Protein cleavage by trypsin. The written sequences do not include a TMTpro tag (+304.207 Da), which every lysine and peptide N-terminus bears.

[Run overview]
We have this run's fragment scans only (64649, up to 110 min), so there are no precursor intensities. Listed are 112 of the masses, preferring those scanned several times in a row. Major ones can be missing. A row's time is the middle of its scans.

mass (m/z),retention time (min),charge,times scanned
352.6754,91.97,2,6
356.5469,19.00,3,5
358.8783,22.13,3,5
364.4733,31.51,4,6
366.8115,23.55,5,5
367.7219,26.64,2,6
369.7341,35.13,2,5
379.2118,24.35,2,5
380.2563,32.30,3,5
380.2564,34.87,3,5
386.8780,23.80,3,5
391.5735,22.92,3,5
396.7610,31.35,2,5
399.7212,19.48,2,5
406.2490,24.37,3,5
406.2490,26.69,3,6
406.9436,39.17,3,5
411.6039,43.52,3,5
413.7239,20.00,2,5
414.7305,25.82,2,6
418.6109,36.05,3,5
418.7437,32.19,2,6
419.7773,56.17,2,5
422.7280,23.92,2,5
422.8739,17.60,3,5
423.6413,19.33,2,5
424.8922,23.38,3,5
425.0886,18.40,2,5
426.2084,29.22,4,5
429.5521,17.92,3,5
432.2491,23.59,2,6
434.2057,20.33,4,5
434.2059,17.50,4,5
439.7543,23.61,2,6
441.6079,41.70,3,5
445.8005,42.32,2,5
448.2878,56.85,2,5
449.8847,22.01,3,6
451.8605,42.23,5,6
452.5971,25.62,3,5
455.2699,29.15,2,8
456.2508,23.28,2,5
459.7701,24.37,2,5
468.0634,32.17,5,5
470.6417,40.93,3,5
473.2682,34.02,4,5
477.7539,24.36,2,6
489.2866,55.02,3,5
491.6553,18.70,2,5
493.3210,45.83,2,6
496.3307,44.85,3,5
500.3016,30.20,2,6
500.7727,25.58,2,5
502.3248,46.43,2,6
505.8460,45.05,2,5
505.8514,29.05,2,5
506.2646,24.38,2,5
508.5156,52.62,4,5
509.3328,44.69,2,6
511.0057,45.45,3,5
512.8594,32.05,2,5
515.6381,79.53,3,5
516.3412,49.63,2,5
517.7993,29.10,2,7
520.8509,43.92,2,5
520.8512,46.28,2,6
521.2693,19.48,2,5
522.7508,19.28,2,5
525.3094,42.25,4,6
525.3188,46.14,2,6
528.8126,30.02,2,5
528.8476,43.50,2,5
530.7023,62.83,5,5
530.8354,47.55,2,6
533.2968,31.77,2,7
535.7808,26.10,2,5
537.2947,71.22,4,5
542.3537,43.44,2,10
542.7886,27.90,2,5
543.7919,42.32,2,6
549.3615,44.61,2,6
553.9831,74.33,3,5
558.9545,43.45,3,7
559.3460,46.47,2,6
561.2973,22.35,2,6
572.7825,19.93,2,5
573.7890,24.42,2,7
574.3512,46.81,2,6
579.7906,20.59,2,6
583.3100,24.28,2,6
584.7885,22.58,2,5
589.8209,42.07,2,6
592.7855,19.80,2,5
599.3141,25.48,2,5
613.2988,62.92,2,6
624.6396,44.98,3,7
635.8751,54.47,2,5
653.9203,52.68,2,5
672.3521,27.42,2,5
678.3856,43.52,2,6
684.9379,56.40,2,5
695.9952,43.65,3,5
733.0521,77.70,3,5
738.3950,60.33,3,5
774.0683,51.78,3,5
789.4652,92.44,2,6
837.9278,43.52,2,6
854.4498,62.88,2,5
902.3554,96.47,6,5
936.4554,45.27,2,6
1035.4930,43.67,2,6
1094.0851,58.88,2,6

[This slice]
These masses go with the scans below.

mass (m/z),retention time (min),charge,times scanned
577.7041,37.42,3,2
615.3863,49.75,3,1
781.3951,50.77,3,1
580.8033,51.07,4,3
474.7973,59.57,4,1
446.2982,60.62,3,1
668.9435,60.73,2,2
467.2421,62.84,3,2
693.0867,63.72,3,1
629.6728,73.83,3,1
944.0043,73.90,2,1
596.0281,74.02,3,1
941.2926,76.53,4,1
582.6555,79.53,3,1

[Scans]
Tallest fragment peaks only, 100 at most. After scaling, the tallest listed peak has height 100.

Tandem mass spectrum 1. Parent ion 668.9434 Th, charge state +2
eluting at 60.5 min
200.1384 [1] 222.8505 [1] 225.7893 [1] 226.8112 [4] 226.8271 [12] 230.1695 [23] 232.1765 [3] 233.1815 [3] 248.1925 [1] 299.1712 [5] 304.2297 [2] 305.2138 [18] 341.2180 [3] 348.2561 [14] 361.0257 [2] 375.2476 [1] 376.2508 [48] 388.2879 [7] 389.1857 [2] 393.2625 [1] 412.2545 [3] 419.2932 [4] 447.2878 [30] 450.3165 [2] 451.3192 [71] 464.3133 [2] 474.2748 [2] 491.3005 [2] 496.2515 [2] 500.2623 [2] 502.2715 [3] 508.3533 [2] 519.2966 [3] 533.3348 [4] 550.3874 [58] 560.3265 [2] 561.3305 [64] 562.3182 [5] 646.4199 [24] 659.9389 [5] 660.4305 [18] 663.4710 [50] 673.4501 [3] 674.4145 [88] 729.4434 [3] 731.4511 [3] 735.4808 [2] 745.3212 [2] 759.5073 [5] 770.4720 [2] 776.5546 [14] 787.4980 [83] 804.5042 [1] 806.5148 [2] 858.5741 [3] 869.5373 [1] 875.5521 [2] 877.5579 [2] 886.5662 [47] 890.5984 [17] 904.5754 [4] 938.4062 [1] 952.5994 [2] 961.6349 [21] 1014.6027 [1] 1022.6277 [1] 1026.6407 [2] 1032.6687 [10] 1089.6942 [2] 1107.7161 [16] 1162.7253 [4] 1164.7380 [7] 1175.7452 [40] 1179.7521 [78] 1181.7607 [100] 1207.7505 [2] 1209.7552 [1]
Peak annotations: [(299.1712, "int ANI"), (305.2138, "whole tag"), (341.2180, "int NII"), (348.2561, "a1"), (376.2508, "b1"), (412.2545, "int ANII"), (419.2932, "a2"), (447.2878, "b2"), (451.3192, "y1"), (533.3348, "a3"), (550.3874, "y2"), (561.3305, "b3"), (646.4199, "a4"), (659.9389, "precursor-H2O 2+"), (660.4305, "precursor-NH3 2+"), (663.4710, "y3"), (674.4145, "b4"), (759.5073, "a5"), (770.4720, "b5-NH3"), (776.5546, "y4"), (787.4980, "b5"), (858.5741, "a6"), (869.5373, "b6-NH3"), (886.5662, "b6"), (890.5984, "y5"), (961.6349, "y6")]
Possible sequences:
1) AANIIVK | 0.99

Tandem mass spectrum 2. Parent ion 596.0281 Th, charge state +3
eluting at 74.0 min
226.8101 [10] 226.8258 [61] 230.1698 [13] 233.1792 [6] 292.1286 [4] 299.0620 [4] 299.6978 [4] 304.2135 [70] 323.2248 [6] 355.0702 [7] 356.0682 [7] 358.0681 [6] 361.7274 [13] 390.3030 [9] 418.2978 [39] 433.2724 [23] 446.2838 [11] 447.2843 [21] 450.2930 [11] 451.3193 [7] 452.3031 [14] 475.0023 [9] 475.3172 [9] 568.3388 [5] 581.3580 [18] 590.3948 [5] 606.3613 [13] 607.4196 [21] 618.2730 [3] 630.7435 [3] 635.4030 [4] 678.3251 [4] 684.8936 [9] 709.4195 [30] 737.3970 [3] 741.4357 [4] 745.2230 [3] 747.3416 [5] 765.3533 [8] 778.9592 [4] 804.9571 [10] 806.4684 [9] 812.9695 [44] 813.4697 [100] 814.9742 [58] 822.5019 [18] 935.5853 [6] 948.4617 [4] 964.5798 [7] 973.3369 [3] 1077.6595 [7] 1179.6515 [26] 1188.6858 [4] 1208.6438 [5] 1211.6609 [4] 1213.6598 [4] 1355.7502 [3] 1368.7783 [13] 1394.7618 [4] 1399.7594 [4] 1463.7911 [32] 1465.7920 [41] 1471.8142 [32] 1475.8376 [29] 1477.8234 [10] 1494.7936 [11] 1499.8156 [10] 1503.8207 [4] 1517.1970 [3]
Peak annotations: [(304.2135, "y2 2+"), (361.7274, "y3 2+"), (390.3030, "a1"), (418.2978, "b1"), (581.3580, "b2"), (590.3948, "y2-NH3"), (607.4196, "y2"), (684.8936, "y8 2+"), (709.4195, "b3"), (822.5019, "b4"), (935.5853, "b5"), (964.5798, "y5"), (1077.6595, "y6"), (1179.6515, "b7"), (1188.6858, "y7-NH3"), (1368.7783, "y8")]
Possible sequences:
1) IYQLIEDKR | 0.99

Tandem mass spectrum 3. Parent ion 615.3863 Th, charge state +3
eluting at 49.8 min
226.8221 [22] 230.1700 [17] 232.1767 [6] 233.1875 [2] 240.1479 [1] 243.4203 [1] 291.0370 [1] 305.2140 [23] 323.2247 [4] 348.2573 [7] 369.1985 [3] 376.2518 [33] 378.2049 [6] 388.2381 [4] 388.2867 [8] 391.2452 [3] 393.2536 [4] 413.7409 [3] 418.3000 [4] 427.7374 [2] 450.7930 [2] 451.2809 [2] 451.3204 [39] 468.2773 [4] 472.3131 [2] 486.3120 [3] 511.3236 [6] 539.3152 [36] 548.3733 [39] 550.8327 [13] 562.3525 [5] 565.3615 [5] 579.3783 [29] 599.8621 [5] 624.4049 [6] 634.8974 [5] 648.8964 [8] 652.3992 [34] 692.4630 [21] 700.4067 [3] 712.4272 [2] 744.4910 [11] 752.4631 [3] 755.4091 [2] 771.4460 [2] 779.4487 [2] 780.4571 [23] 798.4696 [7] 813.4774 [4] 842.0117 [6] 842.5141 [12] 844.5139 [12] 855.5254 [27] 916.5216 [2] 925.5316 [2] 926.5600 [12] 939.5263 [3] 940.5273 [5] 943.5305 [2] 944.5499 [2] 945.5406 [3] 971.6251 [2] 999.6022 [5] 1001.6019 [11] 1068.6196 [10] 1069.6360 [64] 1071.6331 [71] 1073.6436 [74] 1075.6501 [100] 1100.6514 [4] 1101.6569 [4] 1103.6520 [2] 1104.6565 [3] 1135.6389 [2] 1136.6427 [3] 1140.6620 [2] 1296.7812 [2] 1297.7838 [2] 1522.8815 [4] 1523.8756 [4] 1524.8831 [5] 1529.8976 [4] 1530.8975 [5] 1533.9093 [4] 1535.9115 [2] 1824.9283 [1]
Peak annotations: [(305.2140, "whole tag"), (450.7930, "b2 2+"), (451.3204, "y1"), (468.2773, "b1"), (486.3120, "b3 2+"), (548.3733, "y2"), (550.8327, "b4 2+"), (648.8964, "b6 2+"), (744.4910, "y4"), (855.5254, "y5-H2O"), (926.5600, "y6-H2O"), (971.6251, "b3"), (1100.6514, "b4"), (1101.6569, "b4 isotope"), (1296.7812, "b6"), (1297.7838, "b6 isotope")]
Possible sequences:
1) YKAEPVPK | 0.99

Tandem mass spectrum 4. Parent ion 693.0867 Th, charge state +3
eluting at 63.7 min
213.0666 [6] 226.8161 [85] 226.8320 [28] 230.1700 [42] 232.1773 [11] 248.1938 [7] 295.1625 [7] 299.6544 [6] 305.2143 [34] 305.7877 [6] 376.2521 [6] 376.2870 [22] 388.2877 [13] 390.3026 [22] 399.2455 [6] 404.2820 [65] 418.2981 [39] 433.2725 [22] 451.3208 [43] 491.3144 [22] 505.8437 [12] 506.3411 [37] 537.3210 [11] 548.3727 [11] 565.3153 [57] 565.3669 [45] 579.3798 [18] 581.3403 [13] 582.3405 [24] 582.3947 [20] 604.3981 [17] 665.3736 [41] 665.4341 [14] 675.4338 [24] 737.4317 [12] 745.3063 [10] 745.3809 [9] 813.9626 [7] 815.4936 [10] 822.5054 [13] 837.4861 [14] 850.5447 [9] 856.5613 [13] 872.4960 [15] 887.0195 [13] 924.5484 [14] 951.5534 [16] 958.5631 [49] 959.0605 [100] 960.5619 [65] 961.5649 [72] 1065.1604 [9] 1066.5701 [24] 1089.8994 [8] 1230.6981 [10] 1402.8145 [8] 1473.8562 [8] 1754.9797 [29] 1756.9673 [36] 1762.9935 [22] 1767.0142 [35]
Peak annotations: [(305.2143, "whole tag"), (376.2870, "a1"), (404.2820, "b1"), (451.3208, "y1"), (491.3144, "b2"), (506.3411, "y3 2+"), (579.3798, "y2"), (604.3981, "b3"), (675.4338, "b4"), (737.4317, "y7 2+"), (813.9626, "b9 2+"), (822.5054, "b5"), (837.4861, "y9 2+"), (951.5534, "b6"), (1066.5701, "b7"), (1402.8145, "y6"), (1473.8562, "y7")]
Possible sequences:
1) VSIAFEDKQK | 0.99

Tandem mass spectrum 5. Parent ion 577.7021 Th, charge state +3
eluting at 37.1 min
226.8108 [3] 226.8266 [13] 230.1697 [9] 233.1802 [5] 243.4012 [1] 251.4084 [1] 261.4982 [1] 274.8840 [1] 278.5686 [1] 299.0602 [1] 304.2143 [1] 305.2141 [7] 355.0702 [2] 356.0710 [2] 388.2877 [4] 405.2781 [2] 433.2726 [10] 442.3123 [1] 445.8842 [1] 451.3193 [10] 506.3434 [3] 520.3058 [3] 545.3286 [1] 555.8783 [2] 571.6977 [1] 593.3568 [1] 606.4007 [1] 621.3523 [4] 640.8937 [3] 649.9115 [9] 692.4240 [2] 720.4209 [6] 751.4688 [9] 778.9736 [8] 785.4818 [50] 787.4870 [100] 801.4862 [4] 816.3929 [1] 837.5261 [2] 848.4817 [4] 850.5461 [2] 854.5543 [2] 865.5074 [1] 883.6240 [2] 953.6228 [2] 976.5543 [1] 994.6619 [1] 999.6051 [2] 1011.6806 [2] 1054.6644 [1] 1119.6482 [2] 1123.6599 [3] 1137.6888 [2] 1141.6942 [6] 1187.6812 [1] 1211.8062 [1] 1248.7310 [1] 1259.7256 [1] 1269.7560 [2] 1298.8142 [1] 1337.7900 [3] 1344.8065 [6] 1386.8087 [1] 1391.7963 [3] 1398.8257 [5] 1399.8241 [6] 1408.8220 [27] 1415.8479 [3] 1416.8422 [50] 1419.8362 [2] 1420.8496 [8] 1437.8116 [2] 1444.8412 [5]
Peak annotations: [(305.2141, "whole tag"), (405.2781, "a1"), (433.2726, "b1"), (442.3123, "y2 2+"), (451.3193, "y1"), (506.3434, "y3 2+"), (520.3058, "b2"), (555.8783, "y4 2+"), (571.6977, "precursor-H2O 3+"), (593.3568, "a3"), (606.4007, "y5 2+"), (621.3523, "b3"), (640.8937, "b6 2+"), (649.9115, "y6 2+"), (692.4240, "a4"), (720.4209, "b4"), (848.4817, "b5"), (883.6240, "y2"), (994.6619, "y3-NH3"), (1011.6806, "y3"), (1211.8062, "y5")]
Possible sequences:
1) QSTVQKK | 0.99

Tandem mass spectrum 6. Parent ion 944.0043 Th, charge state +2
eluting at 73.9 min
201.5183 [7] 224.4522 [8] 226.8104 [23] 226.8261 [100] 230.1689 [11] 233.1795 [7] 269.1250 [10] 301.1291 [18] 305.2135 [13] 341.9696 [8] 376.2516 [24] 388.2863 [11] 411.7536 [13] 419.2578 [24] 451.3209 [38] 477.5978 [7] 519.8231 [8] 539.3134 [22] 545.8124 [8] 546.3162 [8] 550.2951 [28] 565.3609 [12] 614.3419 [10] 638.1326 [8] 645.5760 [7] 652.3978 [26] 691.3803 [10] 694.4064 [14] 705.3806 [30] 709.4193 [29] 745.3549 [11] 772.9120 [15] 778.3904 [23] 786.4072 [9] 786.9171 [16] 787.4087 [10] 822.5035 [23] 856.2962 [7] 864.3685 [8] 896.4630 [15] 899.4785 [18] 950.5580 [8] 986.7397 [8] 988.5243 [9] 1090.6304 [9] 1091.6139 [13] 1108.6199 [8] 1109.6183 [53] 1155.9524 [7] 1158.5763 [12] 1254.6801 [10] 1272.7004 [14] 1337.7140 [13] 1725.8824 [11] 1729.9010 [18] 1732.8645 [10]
Peak annotations: [(305.2135, "whole tag"), (419.2578, "b1"), (451.3209, "y1"), (546.3162, "y7-H2O 2+"), (550.2951, "b2"), (778.3904, "b4"), (899.4785, "y5"), (988.5243, "b6"), (1091.6139, "y7-H2O"), (1109.6183, "y7"), (1337.7140, "y9")]
Possible sequences:
1) NMPMPISMTEK | 0.98
Probable second peptide in the scan: AYLGLQGTYHYVNFSDENK (3+), giving b2 539.3134, y2 565.3609, b3 652.3978, y3 694.4064, b4 709.4193, b5 822.5035, y5 896.4630, b6 950.5580

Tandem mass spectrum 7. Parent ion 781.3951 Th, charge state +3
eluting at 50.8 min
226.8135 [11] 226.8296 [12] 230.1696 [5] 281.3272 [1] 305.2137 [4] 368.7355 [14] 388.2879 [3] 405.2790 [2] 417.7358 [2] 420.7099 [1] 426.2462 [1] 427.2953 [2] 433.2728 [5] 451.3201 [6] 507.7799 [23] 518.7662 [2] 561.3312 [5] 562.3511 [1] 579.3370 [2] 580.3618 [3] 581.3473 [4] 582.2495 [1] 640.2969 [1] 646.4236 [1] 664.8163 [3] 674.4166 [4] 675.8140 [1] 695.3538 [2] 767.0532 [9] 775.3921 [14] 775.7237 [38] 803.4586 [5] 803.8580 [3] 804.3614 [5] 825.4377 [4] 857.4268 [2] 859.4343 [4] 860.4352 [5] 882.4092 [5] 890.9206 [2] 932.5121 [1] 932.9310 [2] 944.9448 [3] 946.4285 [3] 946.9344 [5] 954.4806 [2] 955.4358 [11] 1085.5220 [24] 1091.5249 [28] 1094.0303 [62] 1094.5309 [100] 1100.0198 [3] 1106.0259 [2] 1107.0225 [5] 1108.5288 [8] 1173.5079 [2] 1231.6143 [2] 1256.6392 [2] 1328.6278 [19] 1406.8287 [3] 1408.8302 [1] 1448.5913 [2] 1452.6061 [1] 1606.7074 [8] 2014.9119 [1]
Peak annotations: [(305.2137, "whole tag"), (368.7355, "y3 2+"), (405.2790, "a1"), (417.7358, "y4-NH3 2+"), (426.2462, "y4 2+"), (433.2728, "b1"), (451.3201, "y1"), (507.7799, "y5 2+"), (561.3312, "b2"), (562.3511, "y2-H2O"), (580.3618, "y2"), (646.4236, "a3"), (674.4166, "b3"), (775.3921, "precursor-H2O 3+"), (775.7237, "precursor-NH3 3+"), (803.4586, "b4"), (946.4285, "b13 2+"), (946.9344, "y13-NH3 2+"), (954.4806, "b5"), (1328.6278, "b9"), (1606.7074, "b11")]
Possible sequences:
1) QQIEEATSDYDREK + a sodium ion in place of a proton (+21.982 Da) (site open) | 0.90

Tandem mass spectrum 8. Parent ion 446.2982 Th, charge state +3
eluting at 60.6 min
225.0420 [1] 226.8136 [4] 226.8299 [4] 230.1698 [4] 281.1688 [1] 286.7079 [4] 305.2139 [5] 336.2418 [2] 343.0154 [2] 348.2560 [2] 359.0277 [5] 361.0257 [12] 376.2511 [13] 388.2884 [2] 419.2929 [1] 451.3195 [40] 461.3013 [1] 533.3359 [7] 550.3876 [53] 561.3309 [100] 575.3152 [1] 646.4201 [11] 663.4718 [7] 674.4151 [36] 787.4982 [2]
The same neutral mass as scan 1, in a different charge state and at about the same time. Shared peaks include scan 1's b1, b3, b4, b5, y1, y2 and y3.
Peak annotations: [(305.2139, "whole tag"), (348.2560, "a1"), (376.2511, "b1"), (419.2929, "a2"), (451.3195, "y1"), (533.3359, "a3"), (550.3876, "y2"), (561.3309, "b3"), (646.4201, "a4"), (663.4718, "y3"), (674.4151, "b4"), (787.4982, "b5")]
Possible sequences:
1) AANIIVK | 0.95

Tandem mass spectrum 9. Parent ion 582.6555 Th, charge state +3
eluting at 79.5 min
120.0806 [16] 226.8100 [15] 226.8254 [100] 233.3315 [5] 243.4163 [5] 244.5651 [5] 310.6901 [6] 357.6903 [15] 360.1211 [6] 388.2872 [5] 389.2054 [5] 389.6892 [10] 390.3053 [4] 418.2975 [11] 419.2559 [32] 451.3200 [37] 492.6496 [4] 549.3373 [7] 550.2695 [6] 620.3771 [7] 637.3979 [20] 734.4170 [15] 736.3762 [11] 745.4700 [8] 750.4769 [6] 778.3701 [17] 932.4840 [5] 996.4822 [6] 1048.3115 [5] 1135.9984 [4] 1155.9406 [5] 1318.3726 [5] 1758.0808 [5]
Peak annotations: [(120.0806, "Imm-F"), (310.6901, "y2-NH3 2+"), (360.1211, "int PM(+15.99)D"), (419.2559, "b1"), (451.3200, "y1"), (620.3771, "y2-NH3"), (637.3979, "y2"), (750.4769, "y3"), (778.3701, "b4"), (996.4822, "b6")]
Possible sequences:
1) NPM(+15.99)DFALWK | 0.99

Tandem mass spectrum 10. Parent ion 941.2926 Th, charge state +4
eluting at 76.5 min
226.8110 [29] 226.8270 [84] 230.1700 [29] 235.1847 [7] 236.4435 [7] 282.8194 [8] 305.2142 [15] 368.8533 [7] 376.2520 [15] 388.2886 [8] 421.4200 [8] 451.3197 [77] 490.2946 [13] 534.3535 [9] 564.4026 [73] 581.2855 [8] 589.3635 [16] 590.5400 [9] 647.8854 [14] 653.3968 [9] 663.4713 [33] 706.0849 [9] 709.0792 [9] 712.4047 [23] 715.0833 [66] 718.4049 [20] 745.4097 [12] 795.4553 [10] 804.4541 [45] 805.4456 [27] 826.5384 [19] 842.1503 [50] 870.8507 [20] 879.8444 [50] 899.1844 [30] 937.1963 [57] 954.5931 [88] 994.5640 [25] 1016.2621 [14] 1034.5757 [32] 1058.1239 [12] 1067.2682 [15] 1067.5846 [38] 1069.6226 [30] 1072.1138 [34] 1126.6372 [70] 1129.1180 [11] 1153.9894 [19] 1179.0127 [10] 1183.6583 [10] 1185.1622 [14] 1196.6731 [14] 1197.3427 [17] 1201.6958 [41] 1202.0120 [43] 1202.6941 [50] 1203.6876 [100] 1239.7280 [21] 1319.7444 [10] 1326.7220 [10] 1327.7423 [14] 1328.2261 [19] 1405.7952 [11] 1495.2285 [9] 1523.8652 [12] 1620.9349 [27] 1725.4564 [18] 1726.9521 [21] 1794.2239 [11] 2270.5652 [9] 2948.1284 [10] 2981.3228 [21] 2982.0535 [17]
Peak annotations: [(305.2142, "whole tag"), (376.2520, "b1"), (451.3197, "y1"), (490.2946, "b2"), (564.4026, "y2"), (589.3635, "b3"), (647.8854, "b7 2+"), (663.4713, "y3"), (712.4047, "b8 2+"), (715.0833, "b11 3+"), (718.4049, "b4"), (804.4541, "b14 3+"), (805.4456, "b5"), (826.5384, "y4"), (842.1503, "b15 3+"), (879.8444, "b16 3+"), (954.5931, "y6"), (1072.1138, "b11 2+"), (1405.7952, "b8-H2O")]
Possible sequences:
1) ANVESGKEWTKPGNLIGNGAYVLK | 0.90

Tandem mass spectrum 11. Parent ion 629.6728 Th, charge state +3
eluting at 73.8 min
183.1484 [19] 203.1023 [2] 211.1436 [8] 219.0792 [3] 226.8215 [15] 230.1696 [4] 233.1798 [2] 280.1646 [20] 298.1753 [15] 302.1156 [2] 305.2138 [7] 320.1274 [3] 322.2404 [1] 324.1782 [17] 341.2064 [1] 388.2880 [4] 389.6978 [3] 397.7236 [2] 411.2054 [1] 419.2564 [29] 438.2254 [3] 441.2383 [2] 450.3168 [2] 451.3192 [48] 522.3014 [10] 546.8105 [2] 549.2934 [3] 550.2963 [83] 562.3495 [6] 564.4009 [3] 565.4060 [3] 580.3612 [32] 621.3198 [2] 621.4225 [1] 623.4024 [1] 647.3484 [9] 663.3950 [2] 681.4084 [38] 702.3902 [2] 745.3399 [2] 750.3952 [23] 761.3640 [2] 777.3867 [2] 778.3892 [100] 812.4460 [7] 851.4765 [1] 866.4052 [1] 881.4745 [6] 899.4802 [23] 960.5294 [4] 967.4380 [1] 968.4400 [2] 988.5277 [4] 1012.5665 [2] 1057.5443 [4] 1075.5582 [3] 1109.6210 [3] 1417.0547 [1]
Same neutral mass as scan 6, at another charge and at about the same time. The peaks in common include that scan's b1, b2, b4, b6, y1, y5 and y7.
Peak annotations: [(183.1484, "int PI-CO"), (211.1436, "int PI"), (219.0792, "int SM"), (280.1646, "int PIS-H2O"), (298.1753, "int PIS"), (302.1156, "int SMT-H2O"), (305.2138, "whole tag"), (320.1274, "int SMT"), (341.2064, "y3 2+"), (397.7236, "y4-H2O 2+"), (419.2564, "b1"), (441.2383, "y5-H2O 2+"), (451.3192, "y1"), (522.3014, "a2"), (550.2963, "b2"), (562.3495, "y2-H2O"), (580.3612, "y2"), (647.3484, "b3"), (663.3950, "y3-H2O"), (681.4084, "y3"), (750.3952, "a4"), (761.3640, "b4-NH3"), (778.3892, "b4"), (812.4460, "y4"), (881.4745, "y5-H2O"), (899.4802, "y5"), (960.5294, "a6"), (988.5277, "b6"), (1012.5665, "y6"), (1057.5443, "b7-H2O"), (1075.5582, "b7"), (1109.6210, "y7")]
Possible sequences:
1) NMPMPISMTEK | 0.99

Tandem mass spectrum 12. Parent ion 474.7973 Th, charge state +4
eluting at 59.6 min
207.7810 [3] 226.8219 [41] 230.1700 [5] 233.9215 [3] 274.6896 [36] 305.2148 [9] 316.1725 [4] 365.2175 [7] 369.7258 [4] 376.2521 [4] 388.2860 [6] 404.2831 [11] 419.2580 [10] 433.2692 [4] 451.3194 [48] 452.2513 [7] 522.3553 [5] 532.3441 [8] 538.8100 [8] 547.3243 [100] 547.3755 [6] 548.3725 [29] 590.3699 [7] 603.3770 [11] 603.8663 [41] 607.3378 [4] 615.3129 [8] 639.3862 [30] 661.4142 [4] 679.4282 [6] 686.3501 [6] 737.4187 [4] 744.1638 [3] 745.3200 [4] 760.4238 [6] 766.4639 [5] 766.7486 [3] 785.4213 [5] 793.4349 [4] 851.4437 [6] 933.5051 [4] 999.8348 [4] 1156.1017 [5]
Peak annotations: [(274.6896, "y2 2+"), (305.2148, "whole tag"), (365.2175, "b7 3+"), (433.2692, "b5 2+"), (451.3194, "y1"), (538.8100, "b7-NH3 2+"), (547.3243, "b7 2+"), (548.3725, "y2"), (603.8663, "b8 2+"), (639.3862, "b9 2+")]
Possible sequences:
1) RPHLGIDLAAPK | 0.85

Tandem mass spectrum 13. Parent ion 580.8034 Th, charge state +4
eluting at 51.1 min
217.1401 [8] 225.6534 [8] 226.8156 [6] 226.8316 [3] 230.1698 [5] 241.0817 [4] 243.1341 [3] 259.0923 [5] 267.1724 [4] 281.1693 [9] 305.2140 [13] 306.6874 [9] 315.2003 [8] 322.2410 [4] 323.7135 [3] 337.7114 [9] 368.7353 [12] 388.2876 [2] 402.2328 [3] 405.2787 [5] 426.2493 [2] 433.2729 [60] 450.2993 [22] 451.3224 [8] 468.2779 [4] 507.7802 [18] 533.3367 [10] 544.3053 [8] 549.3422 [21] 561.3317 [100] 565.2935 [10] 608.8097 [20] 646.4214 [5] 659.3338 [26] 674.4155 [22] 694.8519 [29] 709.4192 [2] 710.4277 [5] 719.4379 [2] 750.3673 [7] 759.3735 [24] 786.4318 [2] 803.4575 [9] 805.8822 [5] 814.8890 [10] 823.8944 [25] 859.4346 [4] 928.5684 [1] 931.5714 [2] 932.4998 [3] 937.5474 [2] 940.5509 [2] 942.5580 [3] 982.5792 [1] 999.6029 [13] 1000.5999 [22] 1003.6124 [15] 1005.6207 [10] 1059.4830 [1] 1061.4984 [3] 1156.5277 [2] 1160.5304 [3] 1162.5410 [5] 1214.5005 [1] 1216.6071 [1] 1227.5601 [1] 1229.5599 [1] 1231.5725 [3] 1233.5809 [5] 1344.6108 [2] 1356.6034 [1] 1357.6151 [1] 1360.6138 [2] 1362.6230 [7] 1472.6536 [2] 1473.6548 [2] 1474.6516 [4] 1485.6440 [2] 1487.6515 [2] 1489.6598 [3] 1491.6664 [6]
Relative to scan 7, this peptide measures about 21.98 Da lighter. The peaks in common include scan 7's b1, b2, b3, b4, y1, y3 2+, y4 2+ and y5 2+. Moved by the same mass: that scan's b5 to 932.4998.
Peak annotations: [(241.0817, "int EE-H2O"), (243.1341, "int IE"), (259.0923, "int EE"), (305.2140, "whole tag"), (368.7353, "y3 2+"), (405.2787, "a1"), (426.2493, "y4 2+"), (433.2729, "b1"), (451.3224, "y1"), (507.7802, "y5 2+"), (533.3367, "a2"), (544.3053, "b2-NH3"), (561.3317, "b2"), (565.2935, "y6 2+"), (608.8097, "y7 2+"), (646.4214, "a3"), (659.3338, "y8 2+"), (674.4155, "b3"), (694.8519, "y9 2+"), (719.4379, "y3-NH3"), (750.3673, "y10-H2O 2+"), (759.3735, "y10 2+"), (786.4318, "b4-NH3"), (803.4575, "b4"), (814.8890, "y11-H2O 2+"), (823.8944, "y11 2+"), (932.4998, "b5"), (1216.6071, "y7")]
Possible sequences:
1) QQIEEATSDYDREK | 0.99

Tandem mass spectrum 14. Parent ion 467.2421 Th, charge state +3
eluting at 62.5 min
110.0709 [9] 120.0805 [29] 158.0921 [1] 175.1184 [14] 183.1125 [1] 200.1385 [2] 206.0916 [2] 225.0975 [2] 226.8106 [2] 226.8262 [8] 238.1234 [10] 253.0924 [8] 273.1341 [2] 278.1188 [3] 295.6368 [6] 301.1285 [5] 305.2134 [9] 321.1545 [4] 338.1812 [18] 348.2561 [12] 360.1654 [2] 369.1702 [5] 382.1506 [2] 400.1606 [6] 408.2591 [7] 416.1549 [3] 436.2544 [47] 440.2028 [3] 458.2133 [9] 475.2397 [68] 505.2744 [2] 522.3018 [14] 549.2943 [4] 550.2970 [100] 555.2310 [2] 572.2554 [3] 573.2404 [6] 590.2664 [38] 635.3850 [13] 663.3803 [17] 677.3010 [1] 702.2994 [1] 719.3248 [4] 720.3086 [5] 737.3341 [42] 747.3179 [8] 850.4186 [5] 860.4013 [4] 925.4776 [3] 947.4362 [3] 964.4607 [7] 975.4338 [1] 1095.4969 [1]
Peak annotations: [(110.0709, "Imm-H"), (120.0805, "Imm-F"), (158.0921, "y1-NH3"), (175.1184, "y1"), (225.0975, "int DH-CO"), (238.1234, "y3 2+"), (253.0924, "int DH"), (273.1341, "int HY-CO"), (295.6368, "y4 2+"), (301.1285, "int HY"), (305.2134, "whole tag"), (321.1545, "y2-NH3"), (338.1812, "y2"), (360.1654, "y5-H2O 2+"), (369.1702, "y5 2+"), (400.1606, "int FDH"), (408.2591, "a1"), (416.1549, "int DHY"), (436.2544, "b1"), (458.2133, "y3-NH3"), (475.2397, "y3"), (522.3018, "a2"), (550.2970, "b2"), (572.2554, "y4-H2O"), (573.2404, "y4-NH3"), (590.2664, "y4"), (635.3850, "a3"), (663.3803, "b3"), (719.3248, "y5-H2O"), (720.3086, "y5-NH3"), (737.3341, "y5"), (850.4186, "y6"), (925.4776, "b5"), (947.4362, "y7-NH3"), (964.4607, "y7")]
Possible sequences:
1) MNIFDHYR | 0.99

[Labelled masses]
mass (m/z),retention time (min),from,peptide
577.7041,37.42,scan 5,QSTVQKK
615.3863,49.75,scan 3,YKAEPVPK
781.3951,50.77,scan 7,"QQIEEATSDYDREK and a sodium ion in place of a proton (+21.982 Da), position not fixed by the fragments"
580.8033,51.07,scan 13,QQIEEATSDYDREK
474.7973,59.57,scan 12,RPHLGIDLAAPK
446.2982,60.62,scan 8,AANIIVK
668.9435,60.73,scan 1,AANIIVK
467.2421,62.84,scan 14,MNIFDHYR
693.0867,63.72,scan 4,VSIAFEDKQK
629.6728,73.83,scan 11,NMPMPISMTEK
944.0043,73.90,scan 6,NMPMPISMTEK
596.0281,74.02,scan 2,IYQLIEDKR
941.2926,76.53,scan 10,ANVESGKEWTKPGNLIGNGAYVLK
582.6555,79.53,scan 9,NPM(+15.99)DFALWK